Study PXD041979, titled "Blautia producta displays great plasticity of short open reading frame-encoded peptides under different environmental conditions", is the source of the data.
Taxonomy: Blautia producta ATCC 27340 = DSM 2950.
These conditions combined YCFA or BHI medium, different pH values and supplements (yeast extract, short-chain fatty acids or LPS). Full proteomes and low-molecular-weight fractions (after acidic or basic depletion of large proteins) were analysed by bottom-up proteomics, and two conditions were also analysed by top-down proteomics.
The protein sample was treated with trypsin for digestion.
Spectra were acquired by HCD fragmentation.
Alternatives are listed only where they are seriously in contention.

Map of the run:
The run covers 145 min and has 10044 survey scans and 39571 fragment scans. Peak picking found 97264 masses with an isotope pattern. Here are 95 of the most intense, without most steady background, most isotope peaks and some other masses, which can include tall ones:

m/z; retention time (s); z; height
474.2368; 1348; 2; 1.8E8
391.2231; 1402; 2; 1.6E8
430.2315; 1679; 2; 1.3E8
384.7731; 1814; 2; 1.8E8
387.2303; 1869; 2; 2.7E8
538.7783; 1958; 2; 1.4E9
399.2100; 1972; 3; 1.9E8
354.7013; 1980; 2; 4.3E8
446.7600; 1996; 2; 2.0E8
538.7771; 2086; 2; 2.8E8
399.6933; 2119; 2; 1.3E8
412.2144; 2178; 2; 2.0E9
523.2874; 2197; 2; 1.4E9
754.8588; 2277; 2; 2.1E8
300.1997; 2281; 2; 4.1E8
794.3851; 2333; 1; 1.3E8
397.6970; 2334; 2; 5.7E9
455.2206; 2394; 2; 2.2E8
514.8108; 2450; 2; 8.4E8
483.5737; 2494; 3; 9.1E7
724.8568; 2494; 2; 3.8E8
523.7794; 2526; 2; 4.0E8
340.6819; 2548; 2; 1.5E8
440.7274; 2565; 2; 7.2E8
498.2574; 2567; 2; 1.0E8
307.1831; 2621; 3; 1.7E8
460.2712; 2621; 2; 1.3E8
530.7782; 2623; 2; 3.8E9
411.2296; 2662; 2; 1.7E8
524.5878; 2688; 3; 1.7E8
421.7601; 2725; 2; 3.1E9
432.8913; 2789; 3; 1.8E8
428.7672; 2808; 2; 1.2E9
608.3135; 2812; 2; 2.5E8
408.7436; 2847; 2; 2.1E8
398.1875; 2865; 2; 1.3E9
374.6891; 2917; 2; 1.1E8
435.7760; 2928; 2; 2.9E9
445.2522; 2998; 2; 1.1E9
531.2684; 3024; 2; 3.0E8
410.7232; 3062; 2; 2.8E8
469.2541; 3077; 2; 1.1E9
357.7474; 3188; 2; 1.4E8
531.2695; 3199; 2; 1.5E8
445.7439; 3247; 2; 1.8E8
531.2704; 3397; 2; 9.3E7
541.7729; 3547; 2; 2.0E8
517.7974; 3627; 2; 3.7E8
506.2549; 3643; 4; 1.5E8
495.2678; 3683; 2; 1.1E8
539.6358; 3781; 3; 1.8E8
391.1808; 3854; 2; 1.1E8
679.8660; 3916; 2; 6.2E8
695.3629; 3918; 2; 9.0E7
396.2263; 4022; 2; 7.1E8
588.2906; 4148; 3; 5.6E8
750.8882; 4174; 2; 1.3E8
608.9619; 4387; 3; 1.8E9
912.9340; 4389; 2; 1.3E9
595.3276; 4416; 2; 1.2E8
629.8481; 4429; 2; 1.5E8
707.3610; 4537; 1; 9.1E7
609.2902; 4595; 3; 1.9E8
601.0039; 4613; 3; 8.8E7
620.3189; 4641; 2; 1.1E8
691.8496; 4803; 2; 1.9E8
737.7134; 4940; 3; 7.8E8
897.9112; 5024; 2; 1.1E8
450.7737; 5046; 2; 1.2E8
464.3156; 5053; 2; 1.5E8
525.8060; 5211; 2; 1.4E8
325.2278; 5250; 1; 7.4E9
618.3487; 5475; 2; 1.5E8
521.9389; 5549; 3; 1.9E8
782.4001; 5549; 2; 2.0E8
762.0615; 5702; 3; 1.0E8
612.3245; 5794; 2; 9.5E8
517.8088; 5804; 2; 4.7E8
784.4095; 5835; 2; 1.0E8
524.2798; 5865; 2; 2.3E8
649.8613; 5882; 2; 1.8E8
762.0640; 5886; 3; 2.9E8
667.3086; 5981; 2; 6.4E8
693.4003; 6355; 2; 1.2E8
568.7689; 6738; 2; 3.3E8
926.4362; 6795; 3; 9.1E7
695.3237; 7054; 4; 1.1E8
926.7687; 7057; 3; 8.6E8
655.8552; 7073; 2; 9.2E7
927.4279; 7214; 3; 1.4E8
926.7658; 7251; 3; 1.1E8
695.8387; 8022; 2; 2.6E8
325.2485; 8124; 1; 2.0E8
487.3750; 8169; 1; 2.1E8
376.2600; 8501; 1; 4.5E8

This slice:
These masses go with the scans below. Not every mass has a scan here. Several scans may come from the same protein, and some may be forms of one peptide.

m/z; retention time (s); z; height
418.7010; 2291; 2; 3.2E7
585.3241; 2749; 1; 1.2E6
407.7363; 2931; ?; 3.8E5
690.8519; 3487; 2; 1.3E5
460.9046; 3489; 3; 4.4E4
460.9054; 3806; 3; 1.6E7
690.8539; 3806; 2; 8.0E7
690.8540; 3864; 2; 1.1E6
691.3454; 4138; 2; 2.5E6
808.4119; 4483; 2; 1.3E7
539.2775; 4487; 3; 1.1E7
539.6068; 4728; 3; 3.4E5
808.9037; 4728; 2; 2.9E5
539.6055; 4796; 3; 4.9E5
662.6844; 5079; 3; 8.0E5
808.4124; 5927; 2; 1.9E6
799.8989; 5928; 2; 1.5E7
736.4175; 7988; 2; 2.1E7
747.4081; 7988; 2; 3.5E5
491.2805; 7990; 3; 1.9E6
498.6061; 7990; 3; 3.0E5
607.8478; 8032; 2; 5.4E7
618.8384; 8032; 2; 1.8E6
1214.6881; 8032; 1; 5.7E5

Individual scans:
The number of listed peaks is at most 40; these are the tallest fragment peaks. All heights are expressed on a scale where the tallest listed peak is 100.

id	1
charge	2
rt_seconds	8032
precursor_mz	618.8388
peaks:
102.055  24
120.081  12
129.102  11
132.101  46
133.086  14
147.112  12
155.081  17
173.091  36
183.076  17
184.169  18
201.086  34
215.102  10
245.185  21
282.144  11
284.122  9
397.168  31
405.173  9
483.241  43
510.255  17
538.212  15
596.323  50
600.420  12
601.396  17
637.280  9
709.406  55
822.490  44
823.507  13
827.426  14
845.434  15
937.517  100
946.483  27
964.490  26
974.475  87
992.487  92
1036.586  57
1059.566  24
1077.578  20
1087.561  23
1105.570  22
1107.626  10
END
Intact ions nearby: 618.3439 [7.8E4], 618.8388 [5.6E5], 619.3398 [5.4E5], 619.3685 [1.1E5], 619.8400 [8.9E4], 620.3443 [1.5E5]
ID: EAVDLIISELI with a sodium ion in place of a proton (+21.982 Da) (unlocalised) - 90%
Protein: ATPase (GXM18_12065, A0ABX6J7V3)
Labelled peaks: y(8) 937.517; b(9) 992.487; b(9)-H2O 974.475; y(9) 1036.586; y(6) 709.406; y(5) 596.323; y(1) 132.101; y(7) 822.490; y(4) 483.241; a(2) 173.091; b(2) 201.086; b(4)-H2O 397.168; a(9) 964.490; a(1) 102.055; b(10)-H2O 1087.561; b(10) 1105.570; y(2) 245.185; a(10) 1077.578; b(5)-H2O 510.255; b(2)-H2O 183.076; b(3)-H2O 282.144; y(10) 1107.626; VD internal 215.102

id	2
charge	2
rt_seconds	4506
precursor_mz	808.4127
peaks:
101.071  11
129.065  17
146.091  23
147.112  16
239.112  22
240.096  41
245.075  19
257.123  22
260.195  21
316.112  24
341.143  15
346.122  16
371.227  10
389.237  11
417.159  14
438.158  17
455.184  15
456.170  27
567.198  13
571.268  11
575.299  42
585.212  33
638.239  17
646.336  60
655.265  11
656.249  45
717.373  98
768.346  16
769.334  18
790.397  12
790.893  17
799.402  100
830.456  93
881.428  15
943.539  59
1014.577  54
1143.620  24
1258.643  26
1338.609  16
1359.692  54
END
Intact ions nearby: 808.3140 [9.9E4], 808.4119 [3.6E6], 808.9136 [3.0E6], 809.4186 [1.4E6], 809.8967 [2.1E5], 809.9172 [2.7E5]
ID: QQTDEALLAAGEEIK - 99%
Protein: ATPase (GXM18_12065, A0ABX6J7V3)
Labelled peaks: prec-H2O²⁺ 799.402; y(7) 717.373; y(8) 830.456; y(6) 646.336; y(9) 943.539; y(10) 1014.577; y(13) 1359.692; b(6)-NH3 656.249; y(5) 575.299; b(2)-NH3 240.096; b(5)-NH3 585.212; b(4)-NH3 456.170; y(12) 1258.643; y(11) 1143.620; DEA internal 316.112; b(2)-H2O 239.112; b(2) 257.123; y(2) 260.195; DE internal 245.075; b(7)-NH3 769.334; AG internal 129.065; TDE internal 346.122; b(7)-H2O 768.346; b(13)-H2O 1338.609; y(1) 147.112; b(8)-H2O 881.428; b(3)-NH3 341.143; b(4)-H2O 455.184; TDEA internal 417.159; b(6)-H2O 655.265; a(1) 101.071; y(3) 389.237; y(3)-H2O 371.227

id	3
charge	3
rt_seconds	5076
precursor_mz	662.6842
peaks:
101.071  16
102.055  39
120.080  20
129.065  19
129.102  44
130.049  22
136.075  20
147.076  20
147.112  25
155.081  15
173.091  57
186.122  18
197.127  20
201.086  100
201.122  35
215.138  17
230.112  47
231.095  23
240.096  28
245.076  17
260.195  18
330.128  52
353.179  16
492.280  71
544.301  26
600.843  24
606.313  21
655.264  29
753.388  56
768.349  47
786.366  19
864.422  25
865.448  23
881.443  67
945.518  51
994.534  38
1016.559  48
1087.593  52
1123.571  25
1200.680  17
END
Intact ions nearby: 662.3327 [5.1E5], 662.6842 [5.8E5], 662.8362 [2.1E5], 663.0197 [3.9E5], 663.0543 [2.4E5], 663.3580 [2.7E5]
Compared with scan 2, this peptide measures about 370.22 Da heavier. The peaks in common include that scan's y(1) and y(2). Moved by the same mass: that scan's y(5) to 945.518 (y(8) here), y(6) to 1016.559 (y(9) here), y(7) to 1087.593 (y(10) here), y(8) to 1200.680 (y(11) here).
ID: QQTDEALLAAGEEIKELK - 90%
Protein: ATPase (GXM18_12065, A0ABX6J7V3)
Labelled peaks: b(8)-H2O 881.443; y(10) 1087.593; y(8) 945.518; y(9) 1016.559; b(7)-H2O 768.349; y(1)-H2O 129.102; immonium E 102.055; b(6)-H2O 655.264; b(2)-NH3 240.096; y(10)²⁺ 544.301; y(1) 147.112; y(11)²⁺ 600.843; y(16)²⁺ 865.448; b(7) 786.366; y(2) 260.195; y(11) 1200.680; a(1) 101.071

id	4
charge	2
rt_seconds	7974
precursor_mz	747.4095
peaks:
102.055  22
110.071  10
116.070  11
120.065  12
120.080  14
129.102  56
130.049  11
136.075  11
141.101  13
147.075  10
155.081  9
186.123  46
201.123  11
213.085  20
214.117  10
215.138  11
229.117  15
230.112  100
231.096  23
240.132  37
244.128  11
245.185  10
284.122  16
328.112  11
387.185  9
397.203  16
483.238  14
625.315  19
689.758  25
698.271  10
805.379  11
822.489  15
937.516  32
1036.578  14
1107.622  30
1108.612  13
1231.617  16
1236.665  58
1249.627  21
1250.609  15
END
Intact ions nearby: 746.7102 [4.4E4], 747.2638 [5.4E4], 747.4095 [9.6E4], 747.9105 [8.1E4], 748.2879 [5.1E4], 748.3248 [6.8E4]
Compared with scan 1, the neutral mass is about 257.14 Da heavier. Shared peaks include that scan's y(2), y(4), y(7), y(8), y(9) and y(10). Shifted by that mass: scan 1's b(9) to 1249.627 (b(11) here).
ID: EKEAVDLIISELI plus a sodium ion in place of a proton (+21.982 Da), site not determined - 90%
Protein: ATPase (GXM18_12065, A0ABX6J7V3)
Labelled peaks: y(11) 1236.665; b(2)-H2O 240.132; y(8) 937.516; y(10) 1107.622; a(1) 102.055; b(11) 1249.627; b(11)²⁺ 625.315; b(11)-H2O 1231.617; y(7) 822.489; y(4) 483.238; y(9) 1036.578; y(2) 245.185; b(3) 387.185

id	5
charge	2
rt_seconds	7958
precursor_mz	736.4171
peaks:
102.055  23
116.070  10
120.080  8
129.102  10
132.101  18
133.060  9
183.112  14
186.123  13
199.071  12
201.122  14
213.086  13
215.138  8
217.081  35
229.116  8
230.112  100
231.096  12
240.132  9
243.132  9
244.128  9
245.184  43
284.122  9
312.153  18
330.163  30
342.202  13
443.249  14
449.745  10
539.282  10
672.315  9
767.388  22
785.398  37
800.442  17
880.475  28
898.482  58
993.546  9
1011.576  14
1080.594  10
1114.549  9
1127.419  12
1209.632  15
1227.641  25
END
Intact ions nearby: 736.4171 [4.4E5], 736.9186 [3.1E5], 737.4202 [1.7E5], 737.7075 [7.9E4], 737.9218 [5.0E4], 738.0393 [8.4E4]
Relative to scan 1, this peptide measures about 235.16 Da heavier. Shared peaks include that scan's y(1) and y(2). Moved by the same mass: that scan's b(9) to 1227.641 (b(11) here).
ID: EKEAVDLIISELI - 99%
Protein: ATPase (GXM18_12065, A0ABX6J7V3)
Labelled peaks: b(8) 898.482; y(2) 245.184; b(7) 785.398; SE internal 217.081; ISE internal 330.163; b(8)-H2O 880.475; b(11) 1227.641; a(1) 102.055; b(7)-H2O 767.388; y(1) 132.101; ISE-H2O internal 312.153; b(11)-H2O 1209.632; IS internal 201.122; y(4)-H2O 443.249; b(9) 1011.576; IS-H2O internal 183.112; DLI internal 342.202; SE-H2O internal 199.071; b(5)-H2O 539.282; b(8)²⁺ 449.745; b(10)-H2O 1080.594; EL internal 243.132; b(2)-H2O 240.132; b(9)-H2O 993.546; b(6) 672.315; EL-CO internal 215.138; DL internal 229.116

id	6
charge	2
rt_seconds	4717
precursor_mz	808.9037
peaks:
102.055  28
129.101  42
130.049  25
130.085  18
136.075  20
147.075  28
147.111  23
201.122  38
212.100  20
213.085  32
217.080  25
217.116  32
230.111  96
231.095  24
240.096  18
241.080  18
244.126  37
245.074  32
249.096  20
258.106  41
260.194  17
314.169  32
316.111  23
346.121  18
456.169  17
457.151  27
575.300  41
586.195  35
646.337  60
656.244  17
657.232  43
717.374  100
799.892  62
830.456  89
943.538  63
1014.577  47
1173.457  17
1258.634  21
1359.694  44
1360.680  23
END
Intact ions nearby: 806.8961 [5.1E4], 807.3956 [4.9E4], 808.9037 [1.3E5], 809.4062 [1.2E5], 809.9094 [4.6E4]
Compared with scan 2, the neutral mass is about 0.98 Da heavier. The peaks in common include that scan's y(5), y(6), y(7), y(8), y(9), y(10), y(12) and y(13). Shifted by that mass: scan 2's b(2) to 258.106.
ID: QQ[Deamidated]TDEALLAAGEEIK - 95%
Protein: ATPase (GXM18_12065, A0ABX6J7V3)
Labelled peaks: y(7) 717.374; a(2) 230.111; y(8) 830.456; y(9) 943.538; prec-H2O²⁺ 799.892; y(6) 646.337; y(10) 1014.577; y(13) 1359.694; b(6)-NH3 657.232; y(1)-H2O 129.101; b(2) 258.106; y(5) 575.300; b(5)-NH3 586.195; EAL internal 314.169; DE internal 245.074; Q[Deamidated]T-H2O internal 213.085; immonium E 102.055; b(4)-NH3 457.151; TD internal 217.080; Q[Deamidated]T internal 231.095; y(1) 147.111; DEA internal 316.111; y(12) 1258.634; b(2)-NH3 241.080; b(2)-H2O 240.096; Q[Deamidated]TD internal 346.121; y(1)-NH3 130.085; b(4)-H2O 456.169; y(2) 260.194; b(6)-H2O 656.244

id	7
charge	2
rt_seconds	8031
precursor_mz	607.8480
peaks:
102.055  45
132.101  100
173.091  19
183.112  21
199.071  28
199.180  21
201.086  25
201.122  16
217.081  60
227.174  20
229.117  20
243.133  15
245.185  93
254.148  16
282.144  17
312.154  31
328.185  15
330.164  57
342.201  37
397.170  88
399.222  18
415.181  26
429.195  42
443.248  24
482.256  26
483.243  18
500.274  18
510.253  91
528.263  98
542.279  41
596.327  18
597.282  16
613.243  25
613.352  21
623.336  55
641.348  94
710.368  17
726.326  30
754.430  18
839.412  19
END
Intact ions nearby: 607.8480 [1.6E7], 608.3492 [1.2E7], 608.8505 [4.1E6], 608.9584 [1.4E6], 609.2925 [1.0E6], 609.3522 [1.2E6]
Compared with scan 1, the neutral mass is about 21.98 Da lighter. Recurring here: scan 1's b(2), y(1) and y(2).
ID: EAVDLIISELI - 99%
Protein: ATPase (GXM18_12065, A0ABX6J7V3)
Labelled peaks: y(1) 132.101; b(5) 528.263; b(6) 641.348; y(2) 245.185; b(5)-H2O 510.253; b(4)-H2O 397.170; SE internal 217.081; ISE internal 330.164; b(6)-H2O 623.336; a(1) 102.055; DLI internal 342.201; ISE-H2O internal 312.154; SE-H2O internal 199.071; b(4) 415.181; b(2) 201.086; y(4)-H2O 443.248; a(6) 613.352; IS-H2O internal 183.112; DL internal 229.117; y(2)-H2O 227.174; a(2) 173.091; b(7) 754.430; AVDL internal 399.222; b(3)-H2O 282.144; IS internal 201.122; EL internal 243.133; VDL internal 328.185

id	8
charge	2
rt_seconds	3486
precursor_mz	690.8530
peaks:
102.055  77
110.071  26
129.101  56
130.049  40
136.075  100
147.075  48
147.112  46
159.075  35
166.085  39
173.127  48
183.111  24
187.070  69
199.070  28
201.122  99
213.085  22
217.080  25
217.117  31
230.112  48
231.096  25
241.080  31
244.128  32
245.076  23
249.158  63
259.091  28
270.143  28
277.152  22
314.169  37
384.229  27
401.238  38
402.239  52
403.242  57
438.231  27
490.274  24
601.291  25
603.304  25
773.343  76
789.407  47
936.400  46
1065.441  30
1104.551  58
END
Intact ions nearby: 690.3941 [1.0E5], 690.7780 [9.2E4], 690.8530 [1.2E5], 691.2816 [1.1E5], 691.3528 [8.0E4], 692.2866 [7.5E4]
ID: LYSDLVSEAQQK - 90%
Protein: ATPase (GXM18_12065, A0ABX6J7V3)
Labelled peaks: immonium Y 136.075; immonium E 102.055; a(2) 249.158; y(10) 1104.551; y(1)-H2O 129.101; y(7) 789.407; y(1) 147.112; y(5) 603.304; b(2) 277.152

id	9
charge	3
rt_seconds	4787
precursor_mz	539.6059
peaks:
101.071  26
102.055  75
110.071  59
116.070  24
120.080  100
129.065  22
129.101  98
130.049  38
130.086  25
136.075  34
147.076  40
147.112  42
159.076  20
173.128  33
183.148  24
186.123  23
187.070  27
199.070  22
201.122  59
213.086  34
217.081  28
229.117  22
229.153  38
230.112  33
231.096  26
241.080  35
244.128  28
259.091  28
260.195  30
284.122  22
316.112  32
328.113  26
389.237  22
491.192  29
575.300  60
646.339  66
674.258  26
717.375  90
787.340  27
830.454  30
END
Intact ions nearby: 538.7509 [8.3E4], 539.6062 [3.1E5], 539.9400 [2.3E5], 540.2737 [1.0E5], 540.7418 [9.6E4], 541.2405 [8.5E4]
The same neutral mass as scan 6, in a different charge state. Recurring here: scan 6's y(1), y(2), y(5), y(6), y(7) and y(8).
ID: QQ[Deamidated]TDEALLAAGEEIK - 80%; or Q[Deamidated]QTDEALLAAGEEIK - 20%
Protein: ATPase (GXM18_12065, A0ABX6J7V3)
Labelled peaks (first sequence): y(1)-H2O 129.101; y(7) 717.375; immonium E 102.055; y(6) 646.339; y(5) 575.300; y(1) 147.112; b(2)-NH3 241.080; a(2) 230.112; DEA internal 316.112; y(8) 830.454; y(2) 260.195; b(7) 787.340; b(6) 674.258; a(1) 101.071; y(1)-NH3 130.086; y(3) 389.237

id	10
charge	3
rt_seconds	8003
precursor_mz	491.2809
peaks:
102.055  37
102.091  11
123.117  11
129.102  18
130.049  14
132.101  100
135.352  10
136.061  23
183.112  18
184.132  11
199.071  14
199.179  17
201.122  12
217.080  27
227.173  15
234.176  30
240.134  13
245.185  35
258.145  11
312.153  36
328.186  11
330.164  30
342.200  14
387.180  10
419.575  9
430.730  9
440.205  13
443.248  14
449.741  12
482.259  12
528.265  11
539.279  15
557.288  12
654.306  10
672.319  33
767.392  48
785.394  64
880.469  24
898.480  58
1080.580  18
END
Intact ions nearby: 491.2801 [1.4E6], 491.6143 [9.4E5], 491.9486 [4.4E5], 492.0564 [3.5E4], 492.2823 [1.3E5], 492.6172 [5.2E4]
Same neutral mass as scan 5, in a different charge state. The peaks in common include that scan's b(6), b(7), b(8), b(8)²⁺, y(1) and y(2).
ID: EKEAVDLIISELI - 99%
Protein: ATPase (GXM18_12065, A0ABX6J7V3)
Labelled peaks: y(1) 132.101; b(7) 785.394; b(8) 898.480; b(7)-H2O 767.392; a(1) 102.055; ISE-H2O internal 312.153; y(2) 245.185; b(6) 672.319; ISE internal 330.164; SE internal 217.080; b(8)-H2O 880.469; IS-H2O internal 183.112; b(10)-H2O 1080.580; y(2)-H2O 227.173; b(5)-H2O 539.279; y(4)-H2O 443.248; SE-H2O internal 199.071; DLI internal 342.200; b(4)-H2O 440.205; b(2)-H2O 240.134; IS internal 201.122; b(8)²⁺ 449.741; b(5) 557.288; VDL internal 328.186; b(2) 258.145; b(3) 387.180; b(6)-H2O 654.306

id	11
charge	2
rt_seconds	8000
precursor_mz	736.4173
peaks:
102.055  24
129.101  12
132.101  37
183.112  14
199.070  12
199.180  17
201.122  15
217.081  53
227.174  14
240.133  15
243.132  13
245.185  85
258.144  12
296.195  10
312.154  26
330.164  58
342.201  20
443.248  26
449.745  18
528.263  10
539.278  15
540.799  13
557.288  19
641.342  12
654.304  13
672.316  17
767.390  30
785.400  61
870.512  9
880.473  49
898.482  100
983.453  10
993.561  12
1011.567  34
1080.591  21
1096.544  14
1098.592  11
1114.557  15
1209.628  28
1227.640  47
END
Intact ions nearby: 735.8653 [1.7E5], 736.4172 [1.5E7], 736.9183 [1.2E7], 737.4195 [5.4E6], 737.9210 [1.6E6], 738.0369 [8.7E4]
The same precursor as scan 5. Recurring here: scan 5's b(6), b(7), b(8), b(8)²⁺, b(9), b(11), y(1) and y(2).
ID: EKEAVDLIISELI - 99%
Protein: ATPase (GXM18_12065, A0ABX6J7V3)
Labelled peaks: b(8) 898.482; y(2) 245.185; b(7) 785.400; ISE internal 330.164; SE internal 217.081; b(8)-H2O 880.473; b(11) 1227.640; y(1) 132.101; b(9) 1011.567; b(7)-H2O 767.390; b(11)-H2O 1209.628; ISE-H2O internal 312.154; y(4)-H2O 443.248; a(1) 102.055; b(10)-H2O 1080.591; DLI internal 342.201; b(5) 557.288; b(8)²⁺ 449.745; b(6) 672.316; b(2)-H2O 240.133; b(5)-H2O 539.278; IS internal 201.122; IS-H2O internal 183.112; y(2)-H2O 227.174; b(6)-H2O 654.304; b(10)-H2O²⁺ 540.799; EL internal 243.132; SE-H2O internal 199.070; b(9)-H2O 993.561; b(2) 258.144; b(10) 1098.592

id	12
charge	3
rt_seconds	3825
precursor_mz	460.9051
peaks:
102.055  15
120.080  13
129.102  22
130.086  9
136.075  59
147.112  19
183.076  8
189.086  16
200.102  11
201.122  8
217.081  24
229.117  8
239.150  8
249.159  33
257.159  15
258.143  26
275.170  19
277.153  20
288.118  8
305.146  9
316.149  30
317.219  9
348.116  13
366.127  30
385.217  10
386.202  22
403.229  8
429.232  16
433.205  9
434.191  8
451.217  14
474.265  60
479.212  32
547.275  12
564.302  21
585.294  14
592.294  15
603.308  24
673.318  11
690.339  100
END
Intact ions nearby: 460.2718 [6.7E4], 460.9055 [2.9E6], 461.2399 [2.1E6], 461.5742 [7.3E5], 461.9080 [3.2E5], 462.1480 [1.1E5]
The same neutral mass as scan 8, in a different charge state, but 6 min later. Shared peaks include that scan's b(2), y(1) and y(5).
ID: LYSDLVSEAQQK - 99%
Protein: ATPase (GXM18_12065, A0ABX6J7V3)
Labelled peaks: y(6) 690.339; y(4) 474.265; immonium Y 136.075; a(2) 249.159; b(4) 479.212; SDL internal 316.149; YSD internal 366.127; y(2)-NH3 258.143; y(5) 603.308; SE internal 217.081; y(1)-H2O 129.102; y(3)-NH3 386.202; a(5) 564.302; b(2) 277.153; y(2) 275.170; y(1) 147.112; SE-CO internal 189.086; LVSE internal 429.232; y(2)-H2O 257.159; b(5) 592.294; immonium E 102.055; a(4) 451.217; y(5)-H2O 585.294; YSD-H2O internal 348.116; y(6)-NH3 673.318; AQ internal 200.102; y(3)-H2O 385.217; y(1)-NH3 130.086; DL-CO internal 201.122; y(3) 403.229; SEA internal 288.118; DL internal 229.117

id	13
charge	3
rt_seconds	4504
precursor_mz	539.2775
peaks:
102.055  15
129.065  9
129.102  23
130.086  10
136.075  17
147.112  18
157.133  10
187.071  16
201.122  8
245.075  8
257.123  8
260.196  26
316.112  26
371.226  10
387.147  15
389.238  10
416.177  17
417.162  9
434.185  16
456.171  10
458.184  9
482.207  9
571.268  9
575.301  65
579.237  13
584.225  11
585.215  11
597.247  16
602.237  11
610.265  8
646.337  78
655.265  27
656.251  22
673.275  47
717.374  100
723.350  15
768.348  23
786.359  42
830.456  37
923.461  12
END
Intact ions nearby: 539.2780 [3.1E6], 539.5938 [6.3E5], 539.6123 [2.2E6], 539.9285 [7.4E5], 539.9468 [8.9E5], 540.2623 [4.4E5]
The same neutral mass as scan 2, at another charge and at about the same time. The peaks in common include that scan's b(2), y(1), y(2), y(3), y(5), y(6), y(7) and y(8).
ID: QQTDEALLAAGEEIK - 99%
Protein: ATPase (GXM18_12065, A0ABX6J7V3)
Labelled peaks: y(7) 717.374; y(6) 646.337; y(5) 575.301; b(6) 673.275; b(7) 786.359; y(8) 830.456; b(6)-H2O 655.265; y(2) 260.196; DEA internal 316.112; y(1)-H2O 129.102; b(7)-H2O 768.348; b(6)-NH3 656.251; y(1) 147.112; GE internal 187.071; immonium E 102.055; AGEE internal 387.147; b(5)-H2O 584.225; b(5) 602.237; b(5)-NH3 585.215; y(1)-NH3 130.086; y(3)-H2O 371.226; b(4)-NH3 456.171; y(3) 389.238; TDEA internal 417.162; AG internal 129.065; b(2) 257.123; DE internal 245.075

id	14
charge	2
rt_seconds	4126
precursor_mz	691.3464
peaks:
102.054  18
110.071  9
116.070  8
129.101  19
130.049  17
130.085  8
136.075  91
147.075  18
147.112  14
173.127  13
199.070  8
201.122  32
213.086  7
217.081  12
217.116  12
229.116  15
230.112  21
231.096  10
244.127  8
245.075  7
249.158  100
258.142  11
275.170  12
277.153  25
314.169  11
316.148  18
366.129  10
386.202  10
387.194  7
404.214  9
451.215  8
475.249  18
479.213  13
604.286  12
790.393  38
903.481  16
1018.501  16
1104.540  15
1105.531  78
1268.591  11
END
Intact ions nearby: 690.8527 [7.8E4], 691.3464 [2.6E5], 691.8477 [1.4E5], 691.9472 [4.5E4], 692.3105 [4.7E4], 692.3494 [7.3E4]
Against scan 12, this peptide measures about 0.98 Da heavier. Recurring here: scan 12's b(2), b(4), y(1) and y(2). Shifted by that mass: scan 12's y(3) to 404.214, y(4) to 475.249, y(5) to 604.286.
ID: LYSDLVSEAQ[Deamidated]QK - 95%
Protein: ATPase (GXM18_12065, A0ABX6J7V3)
Labelled peaks: a(2) 249.158; immonium Y 136.075; y(10) 1105.531; y(7) 790.393; DL-CO internal 201.122; b(2) 277.153; y(1)-H2O 129.101; immonium E 102.054; SDL internal 316.148; y(4) 475.249; y(8) 903.481; y(9) 1018.501; DL internal 229.116; y(1) 147.112; b(4) 479.213; y(2) 275.170; y(5) 604.286; SE internal 217.081; y(11) 1268.591; y(2)-NH3 258.142; YSD internal 366.129; y(3)-H2O 386.202; y(3) 404.214; SE-H2O internal 199.070; a(4) 451.215; y(1)-NH3 130.085

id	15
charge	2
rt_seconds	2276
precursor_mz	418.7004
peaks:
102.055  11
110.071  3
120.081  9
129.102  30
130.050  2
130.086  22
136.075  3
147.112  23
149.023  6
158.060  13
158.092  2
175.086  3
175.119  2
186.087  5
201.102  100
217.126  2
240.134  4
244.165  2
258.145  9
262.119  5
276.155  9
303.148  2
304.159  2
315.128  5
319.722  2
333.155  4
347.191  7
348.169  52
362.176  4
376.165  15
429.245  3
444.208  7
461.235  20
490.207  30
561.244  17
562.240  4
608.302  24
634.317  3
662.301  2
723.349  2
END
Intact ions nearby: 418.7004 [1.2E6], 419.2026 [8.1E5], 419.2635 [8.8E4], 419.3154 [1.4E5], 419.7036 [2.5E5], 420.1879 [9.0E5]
ID: KEDTSEK - 25%; or MPQGFEK - 5%
Protein: LPXTG cell wall anchor domain-containing protein (GXM18_06425, A0ABX6J4X2), if the peptide is right
Labelled peaks (first sequence): y(1)-H2O 129.102; y(1) 147.112; y(1)-NH3 130.086; b(5) 561.244; immonium E 102.055; b(2) 258.145; y(2) 276.155; b(2)-H2O 240.134; y(5)-NH3 562.240

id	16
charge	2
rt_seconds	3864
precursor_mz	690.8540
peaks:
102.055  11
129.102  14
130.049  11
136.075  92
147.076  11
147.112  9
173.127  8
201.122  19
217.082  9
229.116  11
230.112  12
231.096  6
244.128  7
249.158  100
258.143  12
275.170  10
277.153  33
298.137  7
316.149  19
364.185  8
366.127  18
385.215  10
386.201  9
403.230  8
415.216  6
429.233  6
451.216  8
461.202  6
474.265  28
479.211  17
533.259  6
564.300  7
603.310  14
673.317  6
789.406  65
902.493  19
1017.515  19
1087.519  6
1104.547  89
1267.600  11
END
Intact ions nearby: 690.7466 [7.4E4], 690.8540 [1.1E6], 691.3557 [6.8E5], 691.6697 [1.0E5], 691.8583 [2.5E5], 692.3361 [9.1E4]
Same neutral mass as scan 12, in a different charge state. Recurring here: that scan's b(2), b(4), y(1), y(2), y(3), y(4) and y(5).
ID: LYSDLVSEAQQK - 99%
Protein: ATPase (GXM18_12065, A0ABX6J7V3)
Labelled peaks: a(2) 249.158; immonium Y 136.075; y(10) 1104.547; y(7) 789.406; b(2) 277.153; y(4) 474.265; y(8) 902.493; y(9) 1017.515; DL-CO internal 201.122; SDL internal 316.149; YSD internal 366.127; b(4) 479.211; y(1)-H2O 129.102; y(5) 603.310; y(2)-NH3 258.143; immonium E 102.055; DL internal 229.116; y(11) 1267.600; y(2) 275.170; y(3)-H2O 385.215; y(1) 147.112; y(3)-NH3 386.201; SE internal 217.082; y(3) 403.230; b(3) 364.185; a(4) 451.216; SDL-H2O internal 298.137; y(6)-NH3 673.317; LVSE internal 429.233; b(4)-H2O 461.202; y(10)-NH3 1087.519; SDLV internal 415.216

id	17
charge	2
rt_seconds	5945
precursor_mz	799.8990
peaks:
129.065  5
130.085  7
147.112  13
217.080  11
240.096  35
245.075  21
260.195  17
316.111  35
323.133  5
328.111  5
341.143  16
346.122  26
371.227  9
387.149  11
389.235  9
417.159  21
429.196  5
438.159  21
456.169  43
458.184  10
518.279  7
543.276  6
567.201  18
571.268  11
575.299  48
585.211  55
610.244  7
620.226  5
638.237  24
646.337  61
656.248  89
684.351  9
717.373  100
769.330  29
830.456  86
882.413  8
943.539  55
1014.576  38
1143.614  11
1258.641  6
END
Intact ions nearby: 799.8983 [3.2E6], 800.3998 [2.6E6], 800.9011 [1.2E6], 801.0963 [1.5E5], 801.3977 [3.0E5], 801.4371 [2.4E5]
Compared with scan 13, the neutral mass is about 17.03 Da lighter. Shared peaks include that scan's y(1), y(2), y(3), y(5), y(6), y(7) and y(8). Shifted by that mass: that scan's b(2) to 240.096, b(5) to 585.211, b(6) to 656.248, b(7) to 769.330.
ID: [Gln->pyro-Glu]-QQTDEALLAAGEEIK - 99%
Protein: ATPase (GXM18_12065, A0ABX6J7V3)
Labelled peaks: y(7) 717.373; b(6) 656.248; y(8) 830.456; y(6) 646.337; b(5) 585.211; y(9) 943.539; y(5) 575.299; b(4) 456.169; y(10) 1014.576; DEA internal 316.111; b(2) 240.096; b(7) 769.330; TDE internal 346.122; b(6)-H2O 638.237; b(4)-H2O 438.159; TDEA internal 417.159; DE internal 245.075; b(5)-H2O 567.201; y(2) 260.195; b(3) 341.143; y(1) 147.112; y(11) 1143.614; TD internal 217.080; AGEE internal 387.149; y(3)-H2O 371.227; y(3) 389.235; b(8) 882.413; y(4) 518.279; y(1)-NH3 130.085; y(12) 1258.641; b(3)-H2O 323.133; TDE-H2O internal 328.111; DEAL internal 429.196; AG internal 129.065

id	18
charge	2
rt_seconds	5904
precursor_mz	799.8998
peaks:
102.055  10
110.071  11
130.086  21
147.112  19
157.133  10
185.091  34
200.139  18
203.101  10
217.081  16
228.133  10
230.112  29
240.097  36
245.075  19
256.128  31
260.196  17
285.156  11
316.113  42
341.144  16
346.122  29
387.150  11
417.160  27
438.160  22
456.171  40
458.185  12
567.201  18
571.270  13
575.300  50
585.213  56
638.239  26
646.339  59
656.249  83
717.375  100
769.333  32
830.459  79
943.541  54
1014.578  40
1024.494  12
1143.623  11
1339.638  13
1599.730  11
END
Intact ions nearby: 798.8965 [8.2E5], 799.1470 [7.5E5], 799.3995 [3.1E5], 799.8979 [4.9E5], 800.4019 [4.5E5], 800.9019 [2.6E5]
The same precursor as scan 17. The peaks in common include that scan's y(2), y(5), y(6), y(7), y(8), y(9), y(10) and y(11).
ID: [Gln->pyro-Glu]-QQTDEALLAAGEEIK - 99%
Protein: ATPase (GXM18_12065, A0ABX6J7V3)
Labelled peaks: y(7) 717.375; b(6) 656.249; y(8) 830.459; y(6) 646.339; b(5) 585.213; y(9) 943.541; y(5) 575.300; DEA internal 316.113; b(4) 456.171; y(10) 1014.578; b(2) 240.097; b(7) 769.333; QT internal 230.112; TDE internal 346.122; TDEA internal 417.160; b(6)-H2O 638.239; b(4)-H2O 438.160; y(1)-NH3 130.086; DE internal 245.075; y(1) 147.112; b(5)-H2O 567.201; y(2) 260.196; TD internal 217.081; b(3) 341.144; b(10) 1024.494; y(11) 1143.623; AGEE internal 387.150; immonium E 102.055

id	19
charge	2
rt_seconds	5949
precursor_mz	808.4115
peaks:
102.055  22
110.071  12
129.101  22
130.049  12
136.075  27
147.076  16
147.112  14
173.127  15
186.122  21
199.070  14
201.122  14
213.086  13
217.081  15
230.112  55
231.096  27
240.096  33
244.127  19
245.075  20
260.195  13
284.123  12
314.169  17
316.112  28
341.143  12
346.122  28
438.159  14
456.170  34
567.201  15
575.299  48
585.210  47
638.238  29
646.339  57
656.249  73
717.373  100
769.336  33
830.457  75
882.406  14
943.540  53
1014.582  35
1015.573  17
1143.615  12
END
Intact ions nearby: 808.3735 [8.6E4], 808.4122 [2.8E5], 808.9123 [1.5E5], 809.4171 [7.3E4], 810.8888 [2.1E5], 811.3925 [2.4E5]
The same neutral mass as scan 13, in a different charge state, but 24 min later. Shared peaks include that scan's y(1), y(2), y(5), y(6), y(7) and y(8).
ID: QQTDEALLAAGEEIK - 99%
Protein: ATPase (GXM18_12065, A0ABX6J7V3)
Labelled peaks: y(7) 717.373; y(8) 830.457; b(6)-NH3 656.249; y(6) 646.339; QT internal 230.112; y(9) 943.540; y(5) 575.299; b(5)-NH3 585.210; y(10) 1014.582; b(4)-NH3 456.170; b(2)-NH3 240.096; b(7)-NH3 769.336; TDE internal 346.122; DEA internal 316.112; y(1)-H2O 129.101; immonium E 102.055; DE internal 245.075; EAL internal 314.169; TD internal 217.081; TD-H2O internal 199.070; y(1) 147.112; b(8)-NH3 882.406; y(2) 260.195; y(11) 1143.615; b(3)-NH3 341.143

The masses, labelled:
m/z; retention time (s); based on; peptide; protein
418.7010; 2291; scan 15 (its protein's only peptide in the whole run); KEDTSEK (only a guess); LPXTG cell wall anchor domain-containing protein (A0ABX6J4X2), if the peptide is right (rests on one peptide)
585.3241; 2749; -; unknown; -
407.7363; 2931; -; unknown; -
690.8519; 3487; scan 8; LYSDLVSEAQQK; ATPase (A0ABX6J7V3)
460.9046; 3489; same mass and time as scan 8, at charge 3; LYSDLVSEAQQK; ATPase (A0ABX6J7V3)
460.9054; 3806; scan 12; LYSDLVSEAQQK; ATPase (A0ABX6J7V3)
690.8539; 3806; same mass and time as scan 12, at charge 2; LYSDLVSEAQQK; ATPase (A0ABX6J7V3)
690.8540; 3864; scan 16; LYSDLVSEAQQK; ATPase (A0ABX6J7V3)
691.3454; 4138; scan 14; LYSDLVSEAQ[Deamidated]QK; ATPase (A0ABX6J7V3)
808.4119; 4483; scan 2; QQTDEALLAAGEEIK; ATPase (A0ABX6J7V3)
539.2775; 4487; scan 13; QQTDEALLAAGEEIK; ATPase (A0ABX6J7V3)
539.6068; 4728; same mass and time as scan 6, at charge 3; QQ[Deamidated]TDEALLAAGEEIK; ATPase (A0ABX6J7V3)
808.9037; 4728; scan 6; QQ[Deamidated]TDEALLAAGEEIK; ATPase (A0ABX6J7V3)
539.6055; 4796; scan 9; QQ[Deamidated]TDEALLAAGEEIK (site uncertain); ATPase (A0ABX6J7V3)
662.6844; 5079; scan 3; QQTDEALLAAGEEIKELK; ATPase (A0ABX6J7V3)
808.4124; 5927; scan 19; QQTDEALLAAGEEIK; ATPase (A0ABX6J7V3)
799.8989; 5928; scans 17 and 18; [Gln->pyro-Glu]-QQTDEALLAAGEEIK; ATPase (A0ABX6J7V3)
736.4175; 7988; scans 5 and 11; EKEAVDLIISELI; ATPase (A0ABX6J7V3)
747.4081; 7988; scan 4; EKEAVDLIISELI with a sodium ion in place of a proton (+21.982 Da) (unlocalised); ATPase (A0ABX6J7V3)
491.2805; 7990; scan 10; EKEAVDLIISELI; ATPase (A0ABX6J7V3)
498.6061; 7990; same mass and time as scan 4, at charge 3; EKEAVDLIISELI with a sodium ion in place of a proton (+21.982 Da) (unlocalised); ATPase (A0ABX6J7V3)
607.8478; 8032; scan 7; EAVDLIISELI; ATPase (A0ABX6J7V3)
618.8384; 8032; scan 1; EAVDLIISELI with a sodium ion in place of a proton (+21.982 Da); the site is not settled; ATPase (A0ABX6J7V3)
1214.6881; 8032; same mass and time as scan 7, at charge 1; EAVDLIISELI; ATPase (A0ABX6J7V3)

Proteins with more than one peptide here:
- Scans 1, 2, 3, 4, 5, 6, 7, 8, 9, 10, 11, 12, 13, 14, 16, 17, 18 and 19: 5 peptides of ATPase (GXM18_12065, A0ABX6J7V3). These scans cover residues 41-52, 66-83 and 90-102 of its 102 residues.